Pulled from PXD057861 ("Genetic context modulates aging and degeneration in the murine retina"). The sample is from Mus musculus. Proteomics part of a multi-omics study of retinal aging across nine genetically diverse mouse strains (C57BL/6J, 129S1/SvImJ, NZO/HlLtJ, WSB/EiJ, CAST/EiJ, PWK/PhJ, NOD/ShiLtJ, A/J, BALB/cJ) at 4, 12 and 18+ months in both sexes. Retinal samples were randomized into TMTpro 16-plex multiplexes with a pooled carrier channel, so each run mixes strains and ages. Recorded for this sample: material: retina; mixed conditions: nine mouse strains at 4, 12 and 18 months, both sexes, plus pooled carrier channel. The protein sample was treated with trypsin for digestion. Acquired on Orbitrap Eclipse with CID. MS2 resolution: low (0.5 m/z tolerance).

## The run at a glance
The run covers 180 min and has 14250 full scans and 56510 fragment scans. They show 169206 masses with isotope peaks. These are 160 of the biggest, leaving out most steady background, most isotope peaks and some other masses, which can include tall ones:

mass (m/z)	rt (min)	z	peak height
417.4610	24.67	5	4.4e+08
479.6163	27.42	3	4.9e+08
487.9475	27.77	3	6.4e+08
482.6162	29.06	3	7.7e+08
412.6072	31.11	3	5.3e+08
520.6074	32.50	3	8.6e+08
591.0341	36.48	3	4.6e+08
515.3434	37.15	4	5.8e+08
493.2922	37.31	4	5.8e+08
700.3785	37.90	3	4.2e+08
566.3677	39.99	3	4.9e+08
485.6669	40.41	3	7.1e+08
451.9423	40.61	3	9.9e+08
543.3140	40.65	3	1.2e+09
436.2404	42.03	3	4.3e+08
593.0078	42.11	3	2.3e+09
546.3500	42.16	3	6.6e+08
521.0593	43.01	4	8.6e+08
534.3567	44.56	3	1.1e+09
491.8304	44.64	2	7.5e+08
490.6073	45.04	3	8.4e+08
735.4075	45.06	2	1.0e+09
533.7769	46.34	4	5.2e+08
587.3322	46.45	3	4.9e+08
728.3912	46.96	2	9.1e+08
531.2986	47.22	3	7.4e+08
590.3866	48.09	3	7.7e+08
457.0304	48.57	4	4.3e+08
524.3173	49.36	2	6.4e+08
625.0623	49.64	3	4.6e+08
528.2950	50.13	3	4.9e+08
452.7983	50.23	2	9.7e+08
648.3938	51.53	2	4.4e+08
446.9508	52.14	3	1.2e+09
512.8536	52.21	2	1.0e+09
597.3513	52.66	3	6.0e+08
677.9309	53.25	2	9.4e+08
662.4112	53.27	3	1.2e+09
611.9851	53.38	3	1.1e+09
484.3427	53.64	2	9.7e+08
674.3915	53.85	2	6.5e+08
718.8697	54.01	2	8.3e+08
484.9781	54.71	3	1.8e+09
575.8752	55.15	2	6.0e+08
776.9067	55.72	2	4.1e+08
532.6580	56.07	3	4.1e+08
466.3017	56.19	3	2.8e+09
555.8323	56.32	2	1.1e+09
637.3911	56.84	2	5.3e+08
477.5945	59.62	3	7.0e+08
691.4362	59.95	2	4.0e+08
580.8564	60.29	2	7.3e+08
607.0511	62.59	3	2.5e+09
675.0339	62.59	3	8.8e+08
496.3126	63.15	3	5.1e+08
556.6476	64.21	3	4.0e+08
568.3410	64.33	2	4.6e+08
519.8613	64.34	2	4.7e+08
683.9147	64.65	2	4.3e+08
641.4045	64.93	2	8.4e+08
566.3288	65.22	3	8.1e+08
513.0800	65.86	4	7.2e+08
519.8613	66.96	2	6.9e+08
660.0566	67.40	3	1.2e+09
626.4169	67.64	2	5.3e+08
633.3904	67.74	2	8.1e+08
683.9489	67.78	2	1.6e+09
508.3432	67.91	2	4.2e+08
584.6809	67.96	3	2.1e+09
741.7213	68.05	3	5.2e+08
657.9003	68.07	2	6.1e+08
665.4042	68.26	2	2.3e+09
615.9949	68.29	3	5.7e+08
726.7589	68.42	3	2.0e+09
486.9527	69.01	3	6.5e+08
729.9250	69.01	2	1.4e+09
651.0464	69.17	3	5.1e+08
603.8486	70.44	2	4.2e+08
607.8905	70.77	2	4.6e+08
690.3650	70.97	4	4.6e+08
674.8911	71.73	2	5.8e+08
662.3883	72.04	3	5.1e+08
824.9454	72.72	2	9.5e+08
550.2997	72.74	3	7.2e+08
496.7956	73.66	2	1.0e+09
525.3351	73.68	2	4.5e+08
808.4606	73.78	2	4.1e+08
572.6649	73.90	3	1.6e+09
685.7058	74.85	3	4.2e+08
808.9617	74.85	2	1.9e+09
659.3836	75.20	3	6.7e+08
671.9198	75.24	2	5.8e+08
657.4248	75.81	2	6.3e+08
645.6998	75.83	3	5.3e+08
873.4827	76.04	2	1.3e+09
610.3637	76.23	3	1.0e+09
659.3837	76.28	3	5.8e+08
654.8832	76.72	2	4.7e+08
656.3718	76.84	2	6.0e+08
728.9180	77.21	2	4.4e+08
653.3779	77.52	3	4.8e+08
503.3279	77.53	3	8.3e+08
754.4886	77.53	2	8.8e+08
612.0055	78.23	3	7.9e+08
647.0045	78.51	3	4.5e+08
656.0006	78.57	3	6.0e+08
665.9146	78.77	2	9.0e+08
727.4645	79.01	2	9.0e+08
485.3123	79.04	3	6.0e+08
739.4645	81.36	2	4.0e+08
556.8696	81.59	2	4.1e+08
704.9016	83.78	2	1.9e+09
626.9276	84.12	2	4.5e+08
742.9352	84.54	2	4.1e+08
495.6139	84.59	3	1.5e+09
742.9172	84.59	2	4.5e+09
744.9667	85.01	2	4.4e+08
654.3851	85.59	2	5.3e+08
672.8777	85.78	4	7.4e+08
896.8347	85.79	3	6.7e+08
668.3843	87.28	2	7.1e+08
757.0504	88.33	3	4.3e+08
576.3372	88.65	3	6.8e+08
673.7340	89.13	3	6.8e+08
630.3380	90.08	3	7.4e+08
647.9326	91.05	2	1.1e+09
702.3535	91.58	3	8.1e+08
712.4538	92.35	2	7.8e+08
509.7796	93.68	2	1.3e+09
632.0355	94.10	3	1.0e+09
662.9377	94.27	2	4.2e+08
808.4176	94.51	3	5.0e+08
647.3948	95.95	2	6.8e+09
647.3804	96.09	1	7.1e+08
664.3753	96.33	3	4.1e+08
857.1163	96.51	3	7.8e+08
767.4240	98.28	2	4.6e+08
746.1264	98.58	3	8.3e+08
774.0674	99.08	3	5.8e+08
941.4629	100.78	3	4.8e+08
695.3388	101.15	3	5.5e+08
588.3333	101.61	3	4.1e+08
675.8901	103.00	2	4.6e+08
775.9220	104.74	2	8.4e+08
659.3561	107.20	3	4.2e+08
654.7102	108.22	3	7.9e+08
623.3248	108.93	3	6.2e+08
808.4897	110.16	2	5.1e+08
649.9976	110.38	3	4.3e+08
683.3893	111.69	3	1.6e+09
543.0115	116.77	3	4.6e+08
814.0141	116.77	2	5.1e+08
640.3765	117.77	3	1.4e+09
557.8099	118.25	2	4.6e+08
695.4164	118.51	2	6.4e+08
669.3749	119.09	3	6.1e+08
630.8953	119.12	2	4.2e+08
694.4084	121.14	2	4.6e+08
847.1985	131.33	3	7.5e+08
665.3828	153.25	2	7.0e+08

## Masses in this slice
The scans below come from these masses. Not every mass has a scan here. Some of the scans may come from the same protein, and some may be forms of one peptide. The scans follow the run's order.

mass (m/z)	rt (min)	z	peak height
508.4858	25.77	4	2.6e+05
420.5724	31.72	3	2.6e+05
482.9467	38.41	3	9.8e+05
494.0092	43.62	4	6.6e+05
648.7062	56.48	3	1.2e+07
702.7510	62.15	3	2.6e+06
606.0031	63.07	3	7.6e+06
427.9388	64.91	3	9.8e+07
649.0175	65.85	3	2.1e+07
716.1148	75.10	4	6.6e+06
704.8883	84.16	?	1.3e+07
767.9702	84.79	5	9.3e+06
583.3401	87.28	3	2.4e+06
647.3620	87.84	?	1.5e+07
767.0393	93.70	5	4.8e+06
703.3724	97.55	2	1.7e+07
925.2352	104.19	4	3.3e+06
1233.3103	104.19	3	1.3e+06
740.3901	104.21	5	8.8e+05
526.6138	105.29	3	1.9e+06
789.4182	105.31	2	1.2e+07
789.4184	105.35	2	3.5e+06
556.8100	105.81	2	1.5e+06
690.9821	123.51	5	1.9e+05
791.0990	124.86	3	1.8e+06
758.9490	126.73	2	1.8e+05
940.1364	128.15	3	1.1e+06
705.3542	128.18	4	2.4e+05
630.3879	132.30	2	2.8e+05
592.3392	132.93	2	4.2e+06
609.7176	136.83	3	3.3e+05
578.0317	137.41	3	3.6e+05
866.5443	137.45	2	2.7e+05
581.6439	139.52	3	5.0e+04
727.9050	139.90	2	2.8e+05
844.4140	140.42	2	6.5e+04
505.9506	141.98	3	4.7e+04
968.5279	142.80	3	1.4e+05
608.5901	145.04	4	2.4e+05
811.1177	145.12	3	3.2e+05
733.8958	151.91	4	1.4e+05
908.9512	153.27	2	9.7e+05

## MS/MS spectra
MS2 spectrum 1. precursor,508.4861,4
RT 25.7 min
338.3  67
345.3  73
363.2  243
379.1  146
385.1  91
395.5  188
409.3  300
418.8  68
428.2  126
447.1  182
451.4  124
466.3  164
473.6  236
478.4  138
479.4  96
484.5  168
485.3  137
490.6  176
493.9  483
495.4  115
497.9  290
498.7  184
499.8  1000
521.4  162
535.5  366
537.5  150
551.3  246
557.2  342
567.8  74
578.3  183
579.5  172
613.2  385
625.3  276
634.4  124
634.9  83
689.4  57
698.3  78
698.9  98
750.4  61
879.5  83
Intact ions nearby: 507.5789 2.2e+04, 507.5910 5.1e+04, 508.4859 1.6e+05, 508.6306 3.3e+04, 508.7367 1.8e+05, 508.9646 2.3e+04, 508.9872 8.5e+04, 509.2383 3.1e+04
Proposed peptides: {"[+304.2071]-SEGWDHAHGGGTGDTSR": 0.99}
Protein: Rabphilin-3A (Rph3a, P47708)
Labelled peaks:
  613.2 b8^2+
  535.5 y5
  557.2 b14^3+
  409.3 b8^3+
  363.2 y3
  578.3 b3
  466.3 b11^3+
  521.4 b2
  478.4 y4
  428.2 b9^3+
  634.4 y13^2+
  879.5 b5
  698.3 b11^2+
  567.8 y12-H2O^2+
  345.3 y3-H2O
  750.4 y8
  689.4 b11-H2O^2+

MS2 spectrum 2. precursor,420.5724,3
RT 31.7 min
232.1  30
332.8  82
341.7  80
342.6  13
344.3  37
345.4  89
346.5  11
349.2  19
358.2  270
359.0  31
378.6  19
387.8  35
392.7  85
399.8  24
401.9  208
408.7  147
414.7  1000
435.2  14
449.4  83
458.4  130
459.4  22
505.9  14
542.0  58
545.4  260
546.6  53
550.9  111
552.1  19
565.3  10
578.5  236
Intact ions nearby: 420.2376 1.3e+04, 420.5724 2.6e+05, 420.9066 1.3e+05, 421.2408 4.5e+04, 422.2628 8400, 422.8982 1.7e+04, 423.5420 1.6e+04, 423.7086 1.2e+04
Proposed peptides: {"[+304.2071]-SGEHSIIGR": 0.99}
Protein: Superoxide dismutase [Cu-Zn] (Sod1, P08228)
Labelled peaks:
  414.7 precursor-H2O^3+
  358.2 b4^2+
  545.4 y5
  578.5 b3
  401.9 b5^2+
  458.4 y4
  345.4 y3
  392.7 b5-H2O^2+
  449.4 b2
  332.8 y6-H2O^2+
  341.7 y6^2+
  546.6 y5 iso1
  232.1 y2
  459.4 y4 iso1

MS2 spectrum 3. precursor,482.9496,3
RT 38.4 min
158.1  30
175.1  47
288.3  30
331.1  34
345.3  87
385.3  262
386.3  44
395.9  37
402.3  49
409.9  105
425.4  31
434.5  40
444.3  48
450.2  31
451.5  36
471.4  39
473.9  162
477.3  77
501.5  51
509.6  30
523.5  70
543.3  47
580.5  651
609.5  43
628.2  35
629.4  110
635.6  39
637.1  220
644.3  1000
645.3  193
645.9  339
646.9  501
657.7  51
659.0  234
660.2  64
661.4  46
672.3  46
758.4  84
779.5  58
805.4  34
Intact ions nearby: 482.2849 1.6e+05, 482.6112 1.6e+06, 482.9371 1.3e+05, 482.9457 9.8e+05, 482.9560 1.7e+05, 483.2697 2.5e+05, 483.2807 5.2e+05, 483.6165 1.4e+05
Proposed peptides: {"[+304.2071]-RVEEQVNLR": 0.99}
Protein: Spectrin beta chain, erythrocytic (Sptb, P15508)
Labelled peaks:
  580.5 b7^2+
  385.3 y3-NH3
  637.1 b8^2+
  473.9 b5^2+
  629.4 y5
  409.9 b4^2+
  345.3 b3^2+
  758.4 y6
  523.5 b6^2+
  402.3 y3
  444.3 y7^2+
  175.1 y1
  386.3 y3-NH3 iso1
  288.3 y2
  158.1 y1-NH3

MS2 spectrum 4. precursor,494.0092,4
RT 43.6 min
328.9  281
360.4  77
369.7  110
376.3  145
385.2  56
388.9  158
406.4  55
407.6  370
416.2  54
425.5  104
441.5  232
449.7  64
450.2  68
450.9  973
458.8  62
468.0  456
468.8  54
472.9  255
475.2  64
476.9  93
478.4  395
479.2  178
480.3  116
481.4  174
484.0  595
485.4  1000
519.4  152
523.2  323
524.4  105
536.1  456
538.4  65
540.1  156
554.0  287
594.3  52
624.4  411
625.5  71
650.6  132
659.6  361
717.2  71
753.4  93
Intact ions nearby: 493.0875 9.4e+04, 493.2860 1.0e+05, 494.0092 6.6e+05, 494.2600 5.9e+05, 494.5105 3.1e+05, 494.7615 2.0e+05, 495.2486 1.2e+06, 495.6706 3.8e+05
Proposed peptides: {"[+304.2071]-TLHIEAHNETFSNR": 0.99}
Protein: SEC14-like protein 1 (Sec14l1, A8Y5H7)
Labelled peaks:
  485.4 b6^2+
  450.9 b9^3+
  624.4 y5
  407.6 b8^3+
  659.6 y11^2+
  523.2 y4
  554.0 b7^2+
  328.9 b3^2+
  519.4 b2
  376.3 y3
  369.7 b7^3+
  524.4 y4 iso1
  753.4 y6
  625.5 y5 iso1
  538.4 y9^2+
  406.4 b1

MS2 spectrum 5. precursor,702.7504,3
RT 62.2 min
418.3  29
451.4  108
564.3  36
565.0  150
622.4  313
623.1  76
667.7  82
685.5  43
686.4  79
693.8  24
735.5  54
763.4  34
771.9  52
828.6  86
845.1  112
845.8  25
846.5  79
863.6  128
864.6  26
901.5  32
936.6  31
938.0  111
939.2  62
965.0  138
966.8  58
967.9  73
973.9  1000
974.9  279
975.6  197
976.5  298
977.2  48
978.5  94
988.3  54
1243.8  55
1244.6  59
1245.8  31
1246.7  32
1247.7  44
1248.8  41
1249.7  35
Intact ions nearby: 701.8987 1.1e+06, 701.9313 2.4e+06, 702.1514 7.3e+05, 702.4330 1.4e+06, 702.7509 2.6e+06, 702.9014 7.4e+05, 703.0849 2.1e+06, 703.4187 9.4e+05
Proposed peptides: {"[+304.2071]-LYK[+304.2071]DDQGNLK[+304.2071]": 0.99}
Protein: 17S U2 SnRNP complex component HTATSF1 (Htatsf1, Q8BGC0)
Labelled peaks:
  622.4 b5^2+
  565.0 b4^2+
  863.6 y5
  845.1 y9^2+
  451.4 y1
  978.5 y6
  828.6 b9^2+
  686.4 b6^2+
  846.5 y5-NH3
  1243.8 b5
  735.5 y4
  771.9 b8^2+
  418.3 b1
  864.6 y5 iso1

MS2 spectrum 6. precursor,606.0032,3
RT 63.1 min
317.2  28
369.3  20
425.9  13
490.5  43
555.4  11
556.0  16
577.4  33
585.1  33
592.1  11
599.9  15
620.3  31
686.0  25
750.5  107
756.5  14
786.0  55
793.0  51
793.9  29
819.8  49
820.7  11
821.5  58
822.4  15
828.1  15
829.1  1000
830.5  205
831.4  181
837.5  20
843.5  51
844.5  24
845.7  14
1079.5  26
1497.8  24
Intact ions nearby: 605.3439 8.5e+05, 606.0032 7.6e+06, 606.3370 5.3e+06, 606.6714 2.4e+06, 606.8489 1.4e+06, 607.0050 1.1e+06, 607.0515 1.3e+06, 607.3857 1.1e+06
Proposed peptides: {"[+304.2071]-K[+304.2071]LEMEMEAAR": 0.99}
Protein: Non-POU domain-containing octamer-binding protein (Nono, Q99K48)
Labelled peaks:
  750.5 b7^2+
  821.5 b9^2+
  786.0 b8^2+
  490.5 b3^2+
  577.4 y5
  620.3 b5^2+
  317.2 y3
  1079.5 y9
  686.0 b6^2+
  369.3 b1^2+
  837.5 y7

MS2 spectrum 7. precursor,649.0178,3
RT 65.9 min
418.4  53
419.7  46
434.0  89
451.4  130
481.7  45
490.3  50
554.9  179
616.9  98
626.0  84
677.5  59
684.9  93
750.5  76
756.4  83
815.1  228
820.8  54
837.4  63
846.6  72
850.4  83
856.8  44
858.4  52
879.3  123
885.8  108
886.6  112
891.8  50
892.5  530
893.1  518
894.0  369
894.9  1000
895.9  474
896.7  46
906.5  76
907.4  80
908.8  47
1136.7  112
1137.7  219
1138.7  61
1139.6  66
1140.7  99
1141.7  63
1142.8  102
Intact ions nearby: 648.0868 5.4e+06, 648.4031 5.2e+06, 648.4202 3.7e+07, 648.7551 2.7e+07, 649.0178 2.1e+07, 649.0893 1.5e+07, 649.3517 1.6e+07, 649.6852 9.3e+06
Against scan 6, the neutral mass is about 129.04 Da heavier. Shared peaks include that scan's y7. Moved by the same mass, divided by the ion's charge: scan 6's b1^2+ to 434.0 (b2^2+ here), b3^2+ to 554.9 (b4^2+ here), b5^2+ to 684.9 (b6^2+ here), b6^2+ to 750.5 (b7^2+ here), b7^2+ to 815.1 (b8^2+ here).
Proposed peptides: {"[+304.2071]-EK[+304.2071]LEMEMEAAR": 0.90}
Protein: Non-POU domain-containing octamer-binding protein (Nono, Q99K48)
Labelled peaks:
  815.1 b8^2+
  554.9 b4^2+
  885.8 b10^2+
  684.9 b6^2+
  434.0 b2^2+
  756.4 y10^2+
  850.4 b9^2+
  750.5 b7^2+
  837.4 y7
  490.3 b3^2+

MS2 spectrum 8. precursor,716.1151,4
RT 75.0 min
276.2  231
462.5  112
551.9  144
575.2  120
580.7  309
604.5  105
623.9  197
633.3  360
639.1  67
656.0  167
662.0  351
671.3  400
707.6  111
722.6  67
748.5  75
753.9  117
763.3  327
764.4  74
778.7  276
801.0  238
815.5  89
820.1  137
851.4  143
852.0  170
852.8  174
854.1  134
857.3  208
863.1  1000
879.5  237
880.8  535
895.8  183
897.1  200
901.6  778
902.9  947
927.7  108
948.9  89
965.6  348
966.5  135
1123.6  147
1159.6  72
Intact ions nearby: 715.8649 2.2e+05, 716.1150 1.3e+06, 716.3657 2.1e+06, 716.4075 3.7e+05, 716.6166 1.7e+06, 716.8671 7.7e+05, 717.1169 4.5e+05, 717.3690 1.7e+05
Proposed peptides: {"[+304.2071]-ISVC[+57.0215]DEDK[+304.2071]FGHNEFIGETR": 0.99}
Protein: Rabphilin-3A (Rph3a, P47708)
Labelled peaks:
  863.1 b17^3+
  880.8 b10^2+
  671.3 b12^3+
  633.3 b11^3+
  662.0 y14^3+
  965.6 y8
  763.3 b14^3+
  580.7 y12^3+ or y10^2+
  778.7 b8^2+
  801.0 b15^3+
  879.5 b5
  276.2 y2
  852.0 b9^2+
  1123.6 b7
  551.9 y9^2+
  851.4 y7
  820.1 b16^3+
  966.5 y8 iso1
  575.2 y5
  927.7 y13^2+
  604.5 b3
  815.5 y18^3+
  948.9 b11^2+
  1159.6 y10
  722.6 y6

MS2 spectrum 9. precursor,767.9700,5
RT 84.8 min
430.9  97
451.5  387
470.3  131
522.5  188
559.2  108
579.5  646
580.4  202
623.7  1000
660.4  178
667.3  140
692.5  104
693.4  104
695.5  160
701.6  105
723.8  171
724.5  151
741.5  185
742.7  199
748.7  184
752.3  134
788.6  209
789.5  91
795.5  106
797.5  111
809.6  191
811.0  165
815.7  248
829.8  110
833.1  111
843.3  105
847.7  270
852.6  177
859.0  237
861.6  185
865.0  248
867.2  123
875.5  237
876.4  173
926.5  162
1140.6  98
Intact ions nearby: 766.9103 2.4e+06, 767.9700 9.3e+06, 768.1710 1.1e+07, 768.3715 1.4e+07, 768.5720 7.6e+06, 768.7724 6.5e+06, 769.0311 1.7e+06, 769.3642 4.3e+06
Proposed peptides: {"[+42.0106]-AESSAATQSPSVSSSSSGAEPSALGGGGGSPGAC[+57.0215]PALGAK[+304.2071]": 0.90}
Protein: Reticulon-3 (Rtn3, Q9ES97)
Labelled peaks:
  623.7 y10^2+
  579.5 y3
  451.5 y1
  875.5 b9
  580.4 y3 iso1
  809.6 y16^2+
  522.5 y2
  660.4 b7
  695.5 y12^2+
  470.3 b5-H2O
  692.5 y4
  1140.6 b12-H2O
  430.9 y6^2+

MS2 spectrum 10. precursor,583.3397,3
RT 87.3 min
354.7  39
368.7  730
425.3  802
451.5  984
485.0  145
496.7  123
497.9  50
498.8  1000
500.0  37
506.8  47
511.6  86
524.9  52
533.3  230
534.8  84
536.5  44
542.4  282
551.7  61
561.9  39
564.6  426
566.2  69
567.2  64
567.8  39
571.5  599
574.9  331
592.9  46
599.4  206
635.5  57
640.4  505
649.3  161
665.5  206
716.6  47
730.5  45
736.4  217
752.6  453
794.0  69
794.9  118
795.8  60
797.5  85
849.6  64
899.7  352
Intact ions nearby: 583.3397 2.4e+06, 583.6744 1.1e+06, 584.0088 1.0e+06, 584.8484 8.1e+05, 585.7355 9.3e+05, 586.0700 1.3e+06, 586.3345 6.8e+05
Proposed peptides: {"[+304.2071]-YMHLFSTIK[+304.2071]": 0.99}
Protein: Ciliary neurotrophic factor receptor subunit alpha (Cntfr, O88507)
Labelled peaks:
  498.8 b5^2+
  451.5 y1
  425.3 b4^2+
  368.7 b3^2+
  571.5 a2
  640.4 b8-H2O^2+ or y8^2+
  752.6 y4
  564.6 y2
  899.7 y5
  542.4 b6^2+
  533.3 b6-H2O^2+
  736.4 b3
  665.5 y3
  599.4 b2
  649.3 b8^2+
  849.6 b4
  506.8 y6^2+
  592.9 b7^2+

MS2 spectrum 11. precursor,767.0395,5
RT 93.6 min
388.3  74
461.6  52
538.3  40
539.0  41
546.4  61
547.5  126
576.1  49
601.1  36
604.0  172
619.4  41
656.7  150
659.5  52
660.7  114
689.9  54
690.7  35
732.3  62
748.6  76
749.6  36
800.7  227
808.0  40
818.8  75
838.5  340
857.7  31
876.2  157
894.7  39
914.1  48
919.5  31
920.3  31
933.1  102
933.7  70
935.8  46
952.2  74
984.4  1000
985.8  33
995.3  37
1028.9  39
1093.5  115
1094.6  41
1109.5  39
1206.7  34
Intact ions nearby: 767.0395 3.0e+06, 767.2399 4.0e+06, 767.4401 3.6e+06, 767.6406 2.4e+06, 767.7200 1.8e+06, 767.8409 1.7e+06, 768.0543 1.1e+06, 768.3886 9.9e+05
Proposed peptides: {"[+304.2071]-SQVETEDLILK[+304.2071]PGVVHVIDIDRGEEK[+304.2071]": 0.99}
Protein: Aquaporin-4 (Aqp4, P55088)
Labelled peaks:
  984.4 y15^2+
  838.5 y17^3+
  800.7 y16^3+
  604.0 b8^2+
  876.2 y18^3+
  656.7 y15^3+
  547.5 b7^2+
  1093.5 b7
  660.7 b9^2+
  933.1 b11^2+
  689.9 y9^2+
  935.8 y14^2+
  1094.6 b7 iso1
  619.4 b3
  808.0 y11^2+
  1109.5 b15^2+
  1206.7 b8
  857.7 y12^2+

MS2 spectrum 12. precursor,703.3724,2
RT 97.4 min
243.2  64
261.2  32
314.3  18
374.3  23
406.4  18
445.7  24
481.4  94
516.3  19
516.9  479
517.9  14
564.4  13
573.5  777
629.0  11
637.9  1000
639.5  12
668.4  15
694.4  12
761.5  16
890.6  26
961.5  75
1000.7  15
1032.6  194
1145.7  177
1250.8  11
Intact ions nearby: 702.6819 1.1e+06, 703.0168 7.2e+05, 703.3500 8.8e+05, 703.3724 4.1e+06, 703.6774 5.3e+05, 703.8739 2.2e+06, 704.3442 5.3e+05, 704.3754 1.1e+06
Proposed peptides: {"[+304.2071]-TPEEEAALEL": 0.99}
Protein: Small integral membrane protein 40 (Smim40, A0A2I3BQC3)
Labelled peaks:
  1032.6 b7
  1145.7 b8
  961.5 b6
  243.2 y2-H2O
  261.2 y2
  890.6 b5
  374.3 y3
  406.4 b1
  761.5 b4

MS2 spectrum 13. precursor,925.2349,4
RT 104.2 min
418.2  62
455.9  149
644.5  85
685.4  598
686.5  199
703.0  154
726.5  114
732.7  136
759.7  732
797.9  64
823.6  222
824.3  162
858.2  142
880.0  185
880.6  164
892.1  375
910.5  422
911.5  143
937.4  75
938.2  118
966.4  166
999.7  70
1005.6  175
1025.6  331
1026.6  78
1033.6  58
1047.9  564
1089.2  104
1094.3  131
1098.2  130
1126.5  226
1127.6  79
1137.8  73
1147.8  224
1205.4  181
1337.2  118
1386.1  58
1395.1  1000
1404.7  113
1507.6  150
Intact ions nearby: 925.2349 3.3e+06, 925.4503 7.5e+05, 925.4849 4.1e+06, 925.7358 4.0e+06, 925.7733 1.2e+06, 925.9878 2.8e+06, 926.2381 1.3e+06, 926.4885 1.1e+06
Proposed peptides: {"[+304.2071]-K[+304.2071]AEPQELLQLDGYTVDYTDPQPGLEGGR": 0.99}
Protein: Calcium-dependent secretion activator 1 (Cadps, Q80TJ1)
Labelled peaks:
  1395.1 b19^2+
  759.7 b8^2+
  685.4 y7
  1047.9 b13^2+
  910.5 y9
  1025.6 y10
  1126.5 y11
  1147.8 y21^2+ or b15^2+
  823.6 b9^2+
  686.5 y7 iso1
  880.0 b10^2+
  1205.4 b16^2+
  966.4 b12^2+
  703.0 b7^2+ or y13^2+
  1507.6 b21^2+
  455.9 y9^2+
  911.5 y9 iso1
  1098.2 b14^2+
  1337.2 b18^2+
  1404.7 y13
  1089.2 b14-H2O^2+
  1127.6 y11 iso1
  1026.6 y10 iso1
  418.2 y4

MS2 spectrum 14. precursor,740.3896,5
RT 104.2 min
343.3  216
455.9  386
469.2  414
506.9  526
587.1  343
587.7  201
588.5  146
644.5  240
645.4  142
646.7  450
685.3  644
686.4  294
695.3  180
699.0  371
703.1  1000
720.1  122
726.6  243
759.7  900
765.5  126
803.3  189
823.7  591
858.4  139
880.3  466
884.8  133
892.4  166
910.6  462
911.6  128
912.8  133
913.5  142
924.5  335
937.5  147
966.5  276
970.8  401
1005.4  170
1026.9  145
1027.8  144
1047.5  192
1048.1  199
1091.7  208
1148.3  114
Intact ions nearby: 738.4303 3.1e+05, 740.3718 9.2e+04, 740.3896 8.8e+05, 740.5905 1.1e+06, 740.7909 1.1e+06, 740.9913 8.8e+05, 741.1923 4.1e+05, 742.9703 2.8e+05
Same neutral mass as scan 13, in a different charge state and at about the same time. Recurring here: that scan's b8^2+, b9^2+, b10^2+, b12^2+, b13^2+, y7, y9 and y9^2+.
Proposed peptides: {"[+304.2071]-K[+304.2071]AEPQELLQLDGYTVDYTDPQPGLEGGR": 0.90}
Protein: Calcium-dependent secretion activator 1 (Cadps, Q80TJ1)
Labelled peaks:
  703.1 b7^2+ or y13^2+
  759.7 b8^2+
  685.3 y7
  823.7 b9^2+
  880.3 b10^2+
  910.6 y9
  646.7 b6^2+
  469.2 b3^2+
  970.8 y18^2+
  455.9 y9^2+
  686.4 y7 iso1
  966.5 b12^2+
  343.3 y7^2+
  1047.5 b13^2+
  803.3 y15^2+
  892.4 y9-H2O
  937.5 b3 or b11^2+
  1026.9 y19^2+
  912.8 y17^2+
  884.8 y16^2+
  911.6 y9 iso1

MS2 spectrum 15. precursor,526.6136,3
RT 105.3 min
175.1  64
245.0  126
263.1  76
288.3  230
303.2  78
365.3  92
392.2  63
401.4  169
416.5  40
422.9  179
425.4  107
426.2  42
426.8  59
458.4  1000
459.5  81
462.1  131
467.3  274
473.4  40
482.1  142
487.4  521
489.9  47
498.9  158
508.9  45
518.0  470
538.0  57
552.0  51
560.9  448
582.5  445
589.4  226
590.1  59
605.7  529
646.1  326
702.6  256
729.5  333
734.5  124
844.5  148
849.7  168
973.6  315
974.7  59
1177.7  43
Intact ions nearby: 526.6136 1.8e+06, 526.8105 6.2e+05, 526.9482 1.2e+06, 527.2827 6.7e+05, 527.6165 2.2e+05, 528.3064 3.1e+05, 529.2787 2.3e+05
Proposed peptides: {"[+304.2071]-GGYFDEFGIIR": 0.99}
Protein: Glucose-6-phosphate 1-dehydrogenase X (G6pdx, Q00612) (or a close relative)
Labelled peaks:
  458.4 y4
  605.7 y5
  487.4 b6^2+
  560.9 b7^2+
  582.5 b3
  729.5 b4
  646.1 b9^2+
  973.6 b6
  702.6 b10^2+
  288.3 y2
  589.4 b8^2+
  422.9 b5^2+
  401.4 y3
  849.7 y7
  498.9 y8^2+
  844.5 b5
  734.5 y6
  425.4 y7^2+
  365.3 b4^2+
  459.5 y4 iso1
  303.2 y5^2+
  175.1 y1
  974.7 b6 iso1
  552.0 b7-H2O^2+
  489.9 y8-H2O^2+
  1177.7 b8
  416.5 y7-H2O^2+

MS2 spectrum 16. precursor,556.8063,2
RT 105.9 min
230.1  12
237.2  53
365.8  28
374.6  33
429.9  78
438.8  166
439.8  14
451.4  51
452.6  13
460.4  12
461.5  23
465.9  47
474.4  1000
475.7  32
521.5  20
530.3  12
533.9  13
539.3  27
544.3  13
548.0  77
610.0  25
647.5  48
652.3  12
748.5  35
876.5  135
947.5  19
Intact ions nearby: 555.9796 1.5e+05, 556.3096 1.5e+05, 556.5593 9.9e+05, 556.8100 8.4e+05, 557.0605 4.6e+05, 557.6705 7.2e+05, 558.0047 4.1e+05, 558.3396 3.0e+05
Proposed peptides: {"[+304.2071]-GVWTQAF": 0.99}
Protein: Aquaporin-4 (Aqp4, P55088)
Labelled peaks:
  876.5 b5
  548.0 precursor-H2O^2+
  237.2 y2
  647.5 b3
  748.5 b4
  461.5 b2

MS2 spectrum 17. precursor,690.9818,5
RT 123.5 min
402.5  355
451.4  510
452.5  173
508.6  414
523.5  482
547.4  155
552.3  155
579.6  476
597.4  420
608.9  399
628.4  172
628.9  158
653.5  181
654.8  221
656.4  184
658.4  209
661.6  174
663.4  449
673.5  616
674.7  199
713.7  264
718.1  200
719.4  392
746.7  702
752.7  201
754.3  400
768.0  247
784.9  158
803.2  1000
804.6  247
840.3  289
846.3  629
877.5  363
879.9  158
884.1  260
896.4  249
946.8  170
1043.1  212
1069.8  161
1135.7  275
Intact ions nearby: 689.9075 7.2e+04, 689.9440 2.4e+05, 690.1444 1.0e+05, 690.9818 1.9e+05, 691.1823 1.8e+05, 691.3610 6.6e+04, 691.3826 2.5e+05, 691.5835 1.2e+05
Proposed peptides: {"[+304.2071]-LQQELEFLEVQEEYIK[+304.2071]DEQK[+304.2071]": 0.90}
Protein: 26S proteasome regulatory subunit 6B (Psmc4, P54775)
Labelled peaks:
  803.2 y14^3+
  846.3 y15^3+
  673.5 y11^3+
  451.4 y1
  579.6 y2
  896.4 b12^2+
  718.1 b9^2+
  656.4 b3-H2O
  452.5 y1 iso1
  628.4 y5^2+

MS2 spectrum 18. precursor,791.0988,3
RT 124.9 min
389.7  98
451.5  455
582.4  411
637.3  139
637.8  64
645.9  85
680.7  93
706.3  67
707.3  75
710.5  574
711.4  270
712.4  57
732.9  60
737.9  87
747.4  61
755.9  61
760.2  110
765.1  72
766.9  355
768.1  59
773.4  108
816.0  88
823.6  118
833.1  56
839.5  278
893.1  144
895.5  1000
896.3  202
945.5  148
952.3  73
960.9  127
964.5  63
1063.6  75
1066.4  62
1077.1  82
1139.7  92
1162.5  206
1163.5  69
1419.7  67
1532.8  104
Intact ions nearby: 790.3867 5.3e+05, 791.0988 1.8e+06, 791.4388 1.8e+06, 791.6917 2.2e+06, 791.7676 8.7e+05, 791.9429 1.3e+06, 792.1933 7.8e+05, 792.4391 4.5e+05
Proposed peptides: {"[+304.2071]-LWGTSDVVQEIQEMK[+304.2071]": 0.99}
Protein: Solute carrier family 2, facilitated glucose transporter member 3 (Slc2a3, P32037)
Labelled peaks:
  895.5 b13^2+
  710.5 b10^2+
  451.5 y1
  582.4 y2
  766.9 b11^2+
  839.5 y4
  711.4 y3
  1162.5 b8
  960.9 b14^2+
  1532.8 b11
  645.9 b9^2+ or y8-H2O^2+
  1163.5 b8 iso1
  1419.7 b10
  964.5 b6
  712.4 y3 iso1

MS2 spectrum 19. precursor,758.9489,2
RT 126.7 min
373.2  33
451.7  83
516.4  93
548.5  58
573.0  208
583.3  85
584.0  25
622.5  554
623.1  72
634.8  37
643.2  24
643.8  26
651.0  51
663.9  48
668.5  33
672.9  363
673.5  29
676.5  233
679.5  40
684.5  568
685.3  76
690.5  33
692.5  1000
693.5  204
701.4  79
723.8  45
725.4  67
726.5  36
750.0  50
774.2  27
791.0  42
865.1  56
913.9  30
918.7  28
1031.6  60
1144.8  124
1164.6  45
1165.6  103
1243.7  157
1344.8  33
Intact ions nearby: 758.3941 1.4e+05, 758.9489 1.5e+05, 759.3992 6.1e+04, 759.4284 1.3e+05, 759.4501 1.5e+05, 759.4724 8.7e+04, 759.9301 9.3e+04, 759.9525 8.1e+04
Proposed peptides: {"[+304.2071]-QLDSGLLLVTGP": 0.90}
Protein: Large ribosomal subunit protein eL6 (Rpl6, P47911)
Labelled peaks:
  1243.7 b9
  1144.8 b8
  1031.6 b7
  750.0 precursor-H2O^2+
  373.2 y4
  1344.8 b10
  918.7 b6
  643.2 b3-H2O

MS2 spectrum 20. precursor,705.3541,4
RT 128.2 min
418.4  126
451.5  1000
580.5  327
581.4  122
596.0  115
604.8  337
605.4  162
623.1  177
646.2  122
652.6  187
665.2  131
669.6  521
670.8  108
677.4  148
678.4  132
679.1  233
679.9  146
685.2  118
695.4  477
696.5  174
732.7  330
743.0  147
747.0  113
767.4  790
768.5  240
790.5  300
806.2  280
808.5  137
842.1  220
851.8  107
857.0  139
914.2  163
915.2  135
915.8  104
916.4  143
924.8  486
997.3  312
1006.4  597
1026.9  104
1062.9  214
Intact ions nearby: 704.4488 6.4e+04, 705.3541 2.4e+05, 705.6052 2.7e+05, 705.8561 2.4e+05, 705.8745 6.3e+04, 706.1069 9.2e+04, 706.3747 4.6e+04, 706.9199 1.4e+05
Proposed peptides: {"[+304.2071]-ISFDPQDTFESEFYLDEK[+304.2071]": 0.99}
Protein: Serine protease inhibitor A3K (Serpina3k, P07759) (or a close relative)
Labelled peaks:
  451.5 y1
  767.4 b4
  1006.4 b14^2+
  669.6 b9-H2O^2+
  924.8 b13^2+
  695.4 y3
  732.7 y9^2+
  580.5 y2
  997.3 b14-H2O^2+
  790.5 y4-H2O
  806.2 y10^2+
  768.5 b4 iso1
  842.1 b12-H2O^2+
  1062.9 b15^2+
  652.6 b3
  696.5 y3 iso1
  914.2 y12^2+
  677.4 y3-H2O
  743.0 b10^2+
  808.5 y4
  418.4 b1
  581.4 y2 iso1
  1026.9 y14^2+

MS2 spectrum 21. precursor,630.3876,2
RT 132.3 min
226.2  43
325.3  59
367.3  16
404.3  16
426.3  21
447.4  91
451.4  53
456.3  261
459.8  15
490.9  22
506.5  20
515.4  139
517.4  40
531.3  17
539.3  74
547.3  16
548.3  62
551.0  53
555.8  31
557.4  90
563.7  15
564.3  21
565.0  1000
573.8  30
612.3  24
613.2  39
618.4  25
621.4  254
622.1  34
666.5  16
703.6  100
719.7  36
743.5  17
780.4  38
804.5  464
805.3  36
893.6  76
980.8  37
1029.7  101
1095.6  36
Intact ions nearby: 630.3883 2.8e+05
Proposed peptides: {"[+304.2071]-VLWTPQVL": 0.99}
Protein: Galactose mutarotase (Galm, Q8K157)
Labelled peaks:
  804.5 b4
  456.3 y4
  621.4 precursor-H2O^2+
  1029.7 b6
  703.6 b3
  557.4 y5
  539.3 y5-H2O
  517.4 b2
  805.3 b4 iso1
  404.3 b1

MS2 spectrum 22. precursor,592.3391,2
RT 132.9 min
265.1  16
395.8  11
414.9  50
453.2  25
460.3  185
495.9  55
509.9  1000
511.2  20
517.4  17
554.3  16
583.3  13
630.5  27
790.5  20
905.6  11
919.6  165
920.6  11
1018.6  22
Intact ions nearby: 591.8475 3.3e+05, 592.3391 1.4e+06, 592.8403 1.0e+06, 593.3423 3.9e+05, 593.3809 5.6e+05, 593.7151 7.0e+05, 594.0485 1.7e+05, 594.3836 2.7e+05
Proposed peptides: no confident match

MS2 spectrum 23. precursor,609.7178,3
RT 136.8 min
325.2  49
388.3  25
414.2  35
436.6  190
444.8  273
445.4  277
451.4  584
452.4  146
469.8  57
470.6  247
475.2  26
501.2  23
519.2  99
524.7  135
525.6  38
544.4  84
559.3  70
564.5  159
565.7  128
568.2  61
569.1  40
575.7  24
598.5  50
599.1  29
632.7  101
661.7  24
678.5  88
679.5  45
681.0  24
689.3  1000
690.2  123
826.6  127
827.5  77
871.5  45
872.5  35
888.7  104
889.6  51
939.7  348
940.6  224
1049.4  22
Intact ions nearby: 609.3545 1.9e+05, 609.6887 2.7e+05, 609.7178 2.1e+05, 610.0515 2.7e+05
Proposed peptides: {"[+304.2071]-FLFNLPLNIK[+304.2071]": 0.99}
Protein: Exocyst complex component 2 (Exoc2, Q9D4H1)
Labelled peaks:
  689.3 b9^2+
  451.4 y1
  939.7 b5
  444.8 y5^2+
  470.6 b5^2+
  940.6 b5 iso1
  436.6 y5-NH3^2+
  564.5 y2
  826.6 b4
  888.7 y5
  632.7 b8^2+
  519.2 b6^2+
  678.5 y3
  827.5 b4 iso1
  889.6 y5 iso1
  679.5 y3 iso1
  575.7 b7^2+

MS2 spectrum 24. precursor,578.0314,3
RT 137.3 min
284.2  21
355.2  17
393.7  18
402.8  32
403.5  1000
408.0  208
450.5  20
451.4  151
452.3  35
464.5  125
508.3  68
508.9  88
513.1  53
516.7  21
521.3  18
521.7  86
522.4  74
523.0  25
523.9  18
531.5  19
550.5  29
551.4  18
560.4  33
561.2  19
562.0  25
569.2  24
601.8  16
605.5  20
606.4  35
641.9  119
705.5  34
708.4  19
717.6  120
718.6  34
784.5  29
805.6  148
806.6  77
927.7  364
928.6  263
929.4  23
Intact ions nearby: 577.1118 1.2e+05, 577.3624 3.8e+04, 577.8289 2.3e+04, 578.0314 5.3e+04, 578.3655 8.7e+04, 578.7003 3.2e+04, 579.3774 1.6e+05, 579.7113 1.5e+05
Proposed peptides: {"[+304.2071]-LLWPLPWAK[+304.2071]": 0.99}
Protein: Small integral membrane protein 40 (Smim40, A0A2I3BQC3)
Labelled peaks:
  403.5 y4^2+
  927.7 b5
  928.6 b5 iso1
  408.0 b4^2+
  451.4 y1
  805.6 y4
  464.5 b5^2+
  717.6 b3
  641.9 b8^2+
  806.6 y4 iso1
  522.4 y2
  508.3 y6^2+
  513.1 b6^2+
  452.3 y1 iso1
  718.6 b3 iso1
  531.5 b2

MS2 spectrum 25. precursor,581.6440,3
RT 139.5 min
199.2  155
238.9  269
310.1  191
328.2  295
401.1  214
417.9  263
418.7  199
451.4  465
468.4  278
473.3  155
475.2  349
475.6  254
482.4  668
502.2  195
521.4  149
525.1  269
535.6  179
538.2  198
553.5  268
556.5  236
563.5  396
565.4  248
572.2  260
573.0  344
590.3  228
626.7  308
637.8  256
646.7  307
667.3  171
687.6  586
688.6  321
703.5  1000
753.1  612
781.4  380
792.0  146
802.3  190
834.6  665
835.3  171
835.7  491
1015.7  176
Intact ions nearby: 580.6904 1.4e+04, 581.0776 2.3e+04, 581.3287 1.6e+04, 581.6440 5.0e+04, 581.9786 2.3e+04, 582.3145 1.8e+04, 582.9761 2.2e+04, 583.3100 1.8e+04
Proposed peptides: {"[+304.2071]-DGLLPEDTFIVGY": 0.85}
Protein: Glucose-6-phosphate 1-dehydrogenase X (G6pdx, Q00612)
Labelled peaks:
  703.5 b4 or b10^2+
  753.1 b11^2+
  451.4 y4
  781.4 b12^2+
  646.7 b9^2+
  238.9 y2
  590.3 b3

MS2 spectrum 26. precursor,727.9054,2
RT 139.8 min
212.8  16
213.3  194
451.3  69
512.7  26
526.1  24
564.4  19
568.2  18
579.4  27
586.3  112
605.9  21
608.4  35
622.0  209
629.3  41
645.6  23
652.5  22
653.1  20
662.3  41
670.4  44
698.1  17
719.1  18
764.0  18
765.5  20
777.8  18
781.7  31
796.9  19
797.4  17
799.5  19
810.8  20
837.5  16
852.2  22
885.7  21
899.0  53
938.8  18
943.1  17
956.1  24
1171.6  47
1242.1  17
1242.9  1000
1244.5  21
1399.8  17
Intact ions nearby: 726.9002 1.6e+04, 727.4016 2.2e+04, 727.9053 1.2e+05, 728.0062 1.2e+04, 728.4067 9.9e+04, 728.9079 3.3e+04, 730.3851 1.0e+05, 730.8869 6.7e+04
Proposed peptides: {"[+304.2071]-FMVQTIFAPP": 0.65}
Protein: Vesicle-associated membrane protein-associated protein A (Vapa, Q9WV55), if the peptide is right
Labelled peaks:
  1242.9 b8
  213.3 y2
  1171.6 b7
  645.6 y6
  810.8 b4

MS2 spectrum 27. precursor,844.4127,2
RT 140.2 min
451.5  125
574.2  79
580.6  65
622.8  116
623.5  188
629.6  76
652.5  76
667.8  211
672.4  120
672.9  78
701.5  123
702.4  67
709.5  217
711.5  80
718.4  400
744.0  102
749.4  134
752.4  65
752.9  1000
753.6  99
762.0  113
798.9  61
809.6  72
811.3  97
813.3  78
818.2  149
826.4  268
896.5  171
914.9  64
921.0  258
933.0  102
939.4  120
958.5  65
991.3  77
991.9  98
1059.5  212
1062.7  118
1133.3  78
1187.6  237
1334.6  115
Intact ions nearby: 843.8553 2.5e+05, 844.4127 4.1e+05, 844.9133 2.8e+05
Proposed peptides: {"[+304.2071]-DSEIFYQFTSF": 0.99}
Protein: Prolyl endopeptidase (Prep, Q9QUR6)
Labelled peaks:
  1187.6 b7
  1059.5 b6
  896.5 b5
  749.4 b4
  939.4 y7
  1334.6 b8

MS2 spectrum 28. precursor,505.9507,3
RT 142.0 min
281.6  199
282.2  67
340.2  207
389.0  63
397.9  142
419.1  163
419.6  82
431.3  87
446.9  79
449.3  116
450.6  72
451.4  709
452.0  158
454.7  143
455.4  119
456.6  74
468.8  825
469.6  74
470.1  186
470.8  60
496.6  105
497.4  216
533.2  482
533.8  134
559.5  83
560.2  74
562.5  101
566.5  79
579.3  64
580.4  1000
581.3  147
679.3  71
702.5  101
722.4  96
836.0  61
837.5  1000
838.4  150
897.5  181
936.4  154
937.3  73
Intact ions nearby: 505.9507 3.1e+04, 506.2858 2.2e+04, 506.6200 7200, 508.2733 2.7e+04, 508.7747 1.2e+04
Proposed peptides: {"[+304.2071]-SGC[+57.0215]LDVEK[+304.2071]": 0.99}
Protein: Protein strawberry notch homolog 2 (Sbno2, Q7TNB8)
Labelled peaks:
  580.4 y2
  837.5 b5
  468.8 b6^2+
  451.4 y1
  533.2 b7^2+
  340.2 y3^2+
  419.1 b5^2+
  936.4 b6
  838.4 b5 iso1
  454.7 y5^2+
  397.9 y4^2+
  449.3 b2
  722.4 b4
  431.3 b2-H2O
  937.3 b6 iso1

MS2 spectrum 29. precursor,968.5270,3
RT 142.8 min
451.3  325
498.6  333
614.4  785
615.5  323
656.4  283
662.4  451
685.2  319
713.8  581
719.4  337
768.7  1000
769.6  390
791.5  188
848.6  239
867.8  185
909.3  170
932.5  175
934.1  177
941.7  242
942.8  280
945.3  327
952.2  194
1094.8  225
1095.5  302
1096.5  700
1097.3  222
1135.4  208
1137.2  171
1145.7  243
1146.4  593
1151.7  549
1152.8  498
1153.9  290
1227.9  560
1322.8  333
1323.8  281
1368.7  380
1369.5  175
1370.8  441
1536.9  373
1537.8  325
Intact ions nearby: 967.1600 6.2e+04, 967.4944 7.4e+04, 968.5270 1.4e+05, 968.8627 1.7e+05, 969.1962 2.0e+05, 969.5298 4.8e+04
Proposed peptides: {"[+304.2071]-TIDVDFVDINVGC[+57.0215]PIDLVYK[+304.2071]": 0.99}
Protein: tRNA-dihydrouridine(47) synthase [NAD(P)(+)]-like (Dus3l, Q91XI1)
Labelled peaks:
  768.7 b11^2+
  614.4 y2
  1096.5 b17^2+
  1151.7 y7
  1152.8 y7 iso1
  1368.7 y9
  719.4 b10^2+
  1322.8 b9
  451.3 y1
  615.5 y2 iso1
  685.2 y9^2+
  656.4 y8^2+
  1323.8 b9 iso1
  1145.7 b18^2+
  941.7 y5
  1135.4 y17^2+
  791.5 y11^2+
  867.8 b13-H2O^2+

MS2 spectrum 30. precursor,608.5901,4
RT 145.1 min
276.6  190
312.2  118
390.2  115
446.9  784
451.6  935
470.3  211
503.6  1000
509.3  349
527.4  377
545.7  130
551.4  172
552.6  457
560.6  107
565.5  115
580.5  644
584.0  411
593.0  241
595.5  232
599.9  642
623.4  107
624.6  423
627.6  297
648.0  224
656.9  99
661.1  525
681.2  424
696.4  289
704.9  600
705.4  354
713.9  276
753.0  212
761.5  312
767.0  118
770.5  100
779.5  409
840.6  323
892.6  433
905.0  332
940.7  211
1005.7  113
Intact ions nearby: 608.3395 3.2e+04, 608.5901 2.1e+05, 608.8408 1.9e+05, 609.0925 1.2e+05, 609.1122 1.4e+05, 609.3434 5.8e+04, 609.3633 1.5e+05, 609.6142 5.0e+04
Proposed peptides: {"[+304.2071]-TMLELLNQLDGFEATK[+304.2071]": 0.99}
Protein: 26S proteasome regulatory subunit 8 (Psmc5, P62196)
Labelled peaks:
  451.6 y1
  552.6 y2
  892.6 b5
  681.2 b9^2+
  624.6 b8^2+
  779.5 b4
  509.3 a2
  905.0 b13^2+
  840.6 b12^2+
  761.5 b4-H2O or y11-H2O^2+
  713.9 y10^2+
  593.0 y8^2+
  648.0 y9-H2O^2+
  940.7 b14^2+
  767.0 b11^2+
  1005.7 b6
  623.4 y3
  560.6 b7^2+
  770.5 y11^2+
  656.9 y9^2+

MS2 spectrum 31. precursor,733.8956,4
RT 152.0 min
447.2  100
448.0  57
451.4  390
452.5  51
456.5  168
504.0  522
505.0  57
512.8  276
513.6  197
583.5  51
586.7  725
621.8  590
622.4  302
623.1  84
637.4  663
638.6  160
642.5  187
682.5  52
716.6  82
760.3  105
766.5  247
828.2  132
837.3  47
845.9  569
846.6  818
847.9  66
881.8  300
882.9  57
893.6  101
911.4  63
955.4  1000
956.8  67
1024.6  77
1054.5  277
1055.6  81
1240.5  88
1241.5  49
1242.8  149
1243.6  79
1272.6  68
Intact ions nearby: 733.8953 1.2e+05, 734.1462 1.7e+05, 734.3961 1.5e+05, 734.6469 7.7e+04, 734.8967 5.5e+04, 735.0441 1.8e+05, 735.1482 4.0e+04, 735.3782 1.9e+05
Proposed peptides: {"[+304.2071]-FMVQTIFAPPNISDMEAVWK[+304.2071]": 0.90}
Protein: Vesicle-associated membrane protein-associated protein A (Vapa, Q9WV55)
Labelled peaks:
  955.4 y14^2+
  586.7 b7^2+
  637.4 y2
  845.9 y12^2+
  451.4 y1
  881.8 y13^2+
  1054.5 b16-H2O^2+
  512.8 b6^2+
  456.5 b5^2+
  1242.8 b8
  893.6 b5-H2O
  1243.6 b8 iso1
  1024.6 b6
  911.4 b5
  682.5 b3
  583.5 b2

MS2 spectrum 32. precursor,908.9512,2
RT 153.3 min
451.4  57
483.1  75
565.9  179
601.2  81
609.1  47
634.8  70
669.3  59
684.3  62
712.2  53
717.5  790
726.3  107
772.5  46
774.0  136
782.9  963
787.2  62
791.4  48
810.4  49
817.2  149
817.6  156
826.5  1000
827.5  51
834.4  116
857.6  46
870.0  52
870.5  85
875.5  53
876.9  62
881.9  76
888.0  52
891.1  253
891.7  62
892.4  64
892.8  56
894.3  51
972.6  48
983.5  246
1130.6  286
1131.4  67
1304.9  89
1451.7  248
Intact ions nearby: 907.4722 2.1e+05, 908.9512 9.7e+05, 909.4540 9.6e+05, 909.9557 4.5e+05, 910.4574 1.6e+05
Proposed peptides: {"[+304.2071]-YDEGTLFSSFLSF": 0.90}
Protein: Calcium-dependent secretion activator 1 (Cadps, Q80TJ1)
Labelled peaks:
  1130.6 b7
  1451.7 b10
  983.5 b6
  834.4 y7
  870.5 b5
  684.3 a3
  669.3 y6-H2O
  712.2 b3

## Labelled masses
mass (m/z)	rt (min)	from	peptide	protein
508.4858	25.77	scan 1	[+304.2071]-SEGWDHAHGGGTGDTSR	Rph3a
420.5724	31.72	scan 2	[+304.2071]-SGEHSIIGR	Sod1
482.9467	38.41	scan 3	[+304.2071]-RVEEQVNLR	Sptb
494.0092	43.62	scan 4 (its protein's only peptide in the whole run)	[+304.2071]-TLHIEAHNETFSNR	Sec14l1 (rests on one peptide)
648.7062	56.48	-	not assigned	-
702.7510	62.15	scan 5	[+304.2071]-LYK[+304.2071]DDQGNLK[+304.2071]	Htatsf1
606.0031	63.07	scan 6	[+304.2071]-K[+304.2071]LEMEMEAAR	Nono
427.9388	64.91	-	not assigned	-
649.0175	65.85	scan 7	[+304.2071]-EK[+304.2071]LEMEMEAAR	Nono
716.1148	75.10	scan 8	[+304.2071]-ISVC[+57.0215]DEDK[+304.2071]FGHNEFIGETR	Rph3a
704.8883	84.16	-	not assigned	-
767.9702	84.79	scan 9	[+42.0106]-AESSAATQSPSVSSSSSGAEPSALGGGGGSPGAC[+57.0215]PALGAK[+304.2071]	Rtn3
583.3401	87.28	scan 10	[+304.2071]-YMHLFSTIK[+304.2071]	Cntfr
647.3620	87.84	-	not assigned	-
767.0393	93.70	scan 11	[+304.2071]-SQVETEDLILK[+304.2071]PGVVHVIDIDRGEEK[+304.2071]	Aqp4
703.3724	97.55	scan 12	[+304.2071]-TPEEEAALEL	Smim40
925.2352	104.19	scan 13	[+304.2071]-K[+304.2071]AEPQELLQLDGYTVDYTDPQPGLEGGR	Cadps
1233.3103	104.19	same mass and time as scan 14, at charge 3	[+304.2071]-K[+304.2071]AEPQELLQLDGYTVDYTDPQPGLEGGR	Cadps
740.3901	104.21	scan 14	[+304.2071]-K[+304.2071]AEPQELLQLDGYTVDYTDPQPGLEGGR	Cadps
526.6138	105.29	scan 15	[+304.2071]-GGYFDEFGIIR	G6pdx (or a close relative)
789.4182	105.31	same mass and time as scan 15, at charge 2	[+304.2071]-GGYFDEFGIIR	G6pdx (or a close relative)
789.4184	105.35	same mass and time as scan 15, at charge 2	[+304.2071]-GGYFDEFGIIR	G6pdx (or a close relative)
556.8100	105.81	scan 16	[+304.2071]-GVWTQAF	Aqp4
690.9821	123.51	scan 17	[+304.2071]-LQQELEFLEVQEEYIK[+304.2071]DEQK[+304.2071]	Psmc4
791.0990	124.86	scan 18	[+304.2071]-LWGTSDVVQEIQEMK[+304.2071]	Slc2a3
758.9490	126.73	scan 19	[+304.2071]-QLDSGLLLVTGP	Rpl6
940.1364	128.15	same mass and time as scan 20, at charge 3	[+304.2071]-ISFDPQDTFESEFYLDEK[+304.2071]	Serpina3k (or a close relative)
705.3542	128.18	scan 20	[+304.2071]-ISFDPQDTFESEFYLDEK[+304.2071]	Serpina3k (or a close relative)
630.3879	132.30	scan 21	[+304.2071]-VLWTPQVL	Galm
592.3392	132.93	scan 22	not assigned	-
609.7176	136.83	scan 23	[+304.2071]-FLFNLPLNIK[+304.2071]	Exoc2
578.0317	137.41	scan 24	[+304.2071]-LLWPLPWAK[+304.2071]	Smim40
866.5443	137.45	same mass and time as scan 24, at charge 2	[+304.2071]-LLWPLPWAK[+304.2071]	Smim40
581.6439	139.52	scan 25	[+304.2071]-DGLLPEDTFIVGY	G6pdx
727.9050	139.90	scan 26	[+304.2071]-FMVQTIFAPP (uncertain)	Vapa, if the peptide is right
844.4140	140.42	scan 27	[+304.2071]-DSEIFYQFTSF	Prep
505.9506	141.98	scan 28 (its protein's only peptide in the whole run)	[+304.2071]-SGC[+57.0215]LDVEK[+304.2071]	Sbno2 (rests on one peptide)
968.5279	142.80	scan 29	[+304.2071]-TIDVDFVDINVGC[+57.0215]PIDLVYK[+304.2071]	Dus3l
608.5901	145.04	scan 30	[+304.2071]-TMLELLNQLDGFEATK[+304.2071]	Psmc5
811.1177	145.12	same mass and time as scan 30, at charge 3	[+304.2071]-TMLELLNQLDGFEATK[+304.2071]	Psmc5
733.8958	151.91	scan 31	[+304.2071]-FMVQTIFAPPNISDMEAVWK[+304.2071]	Vapa
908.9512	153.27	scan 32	[+304.2071]-YDEGTLFSSFLSF	Cadps

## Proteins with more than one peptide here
- Scans 1 and 8: 2 peptides of Rabphilin-3A (Rph3a, P47708). These scans cover residues 245-261 and 467-485 of its 681 residues.
- Scans 6 and 7: 2 peptides of Non-POU domain-containing octamer-binding protein (Nono, Q99K48). These scans cover residues 296-306 of its 473 residues.
- Scans 11 and 16: 2 peptides of Aquaporin-4 (Aqp4, P55088). These scans cover residues 28-34 and 285-310 of its 323 residues.
- Scans 12 and 24: 2 peptides of Small integral membrane protein 40 (Smim40, A0A2I3BQC3). These scans cover residues 56-64 and 72-81 of its 81 residues.
- Scans 13, 14 and 32: 2 peptides of Calcium-dependent secretion activator 1 (Cadps, Q80TJ1). These scans cover residues 561-588 and 1201-1213 of its 1355 residues.
- Scans 15 and 25: 2 peptides of Glucose-6-phosphate 1-dehydrogenase X (G6pdx, Q00612). These scans cover residues 58-70 and 247-257 of its 515 residues. 1 of the peptides could also come from a close relative.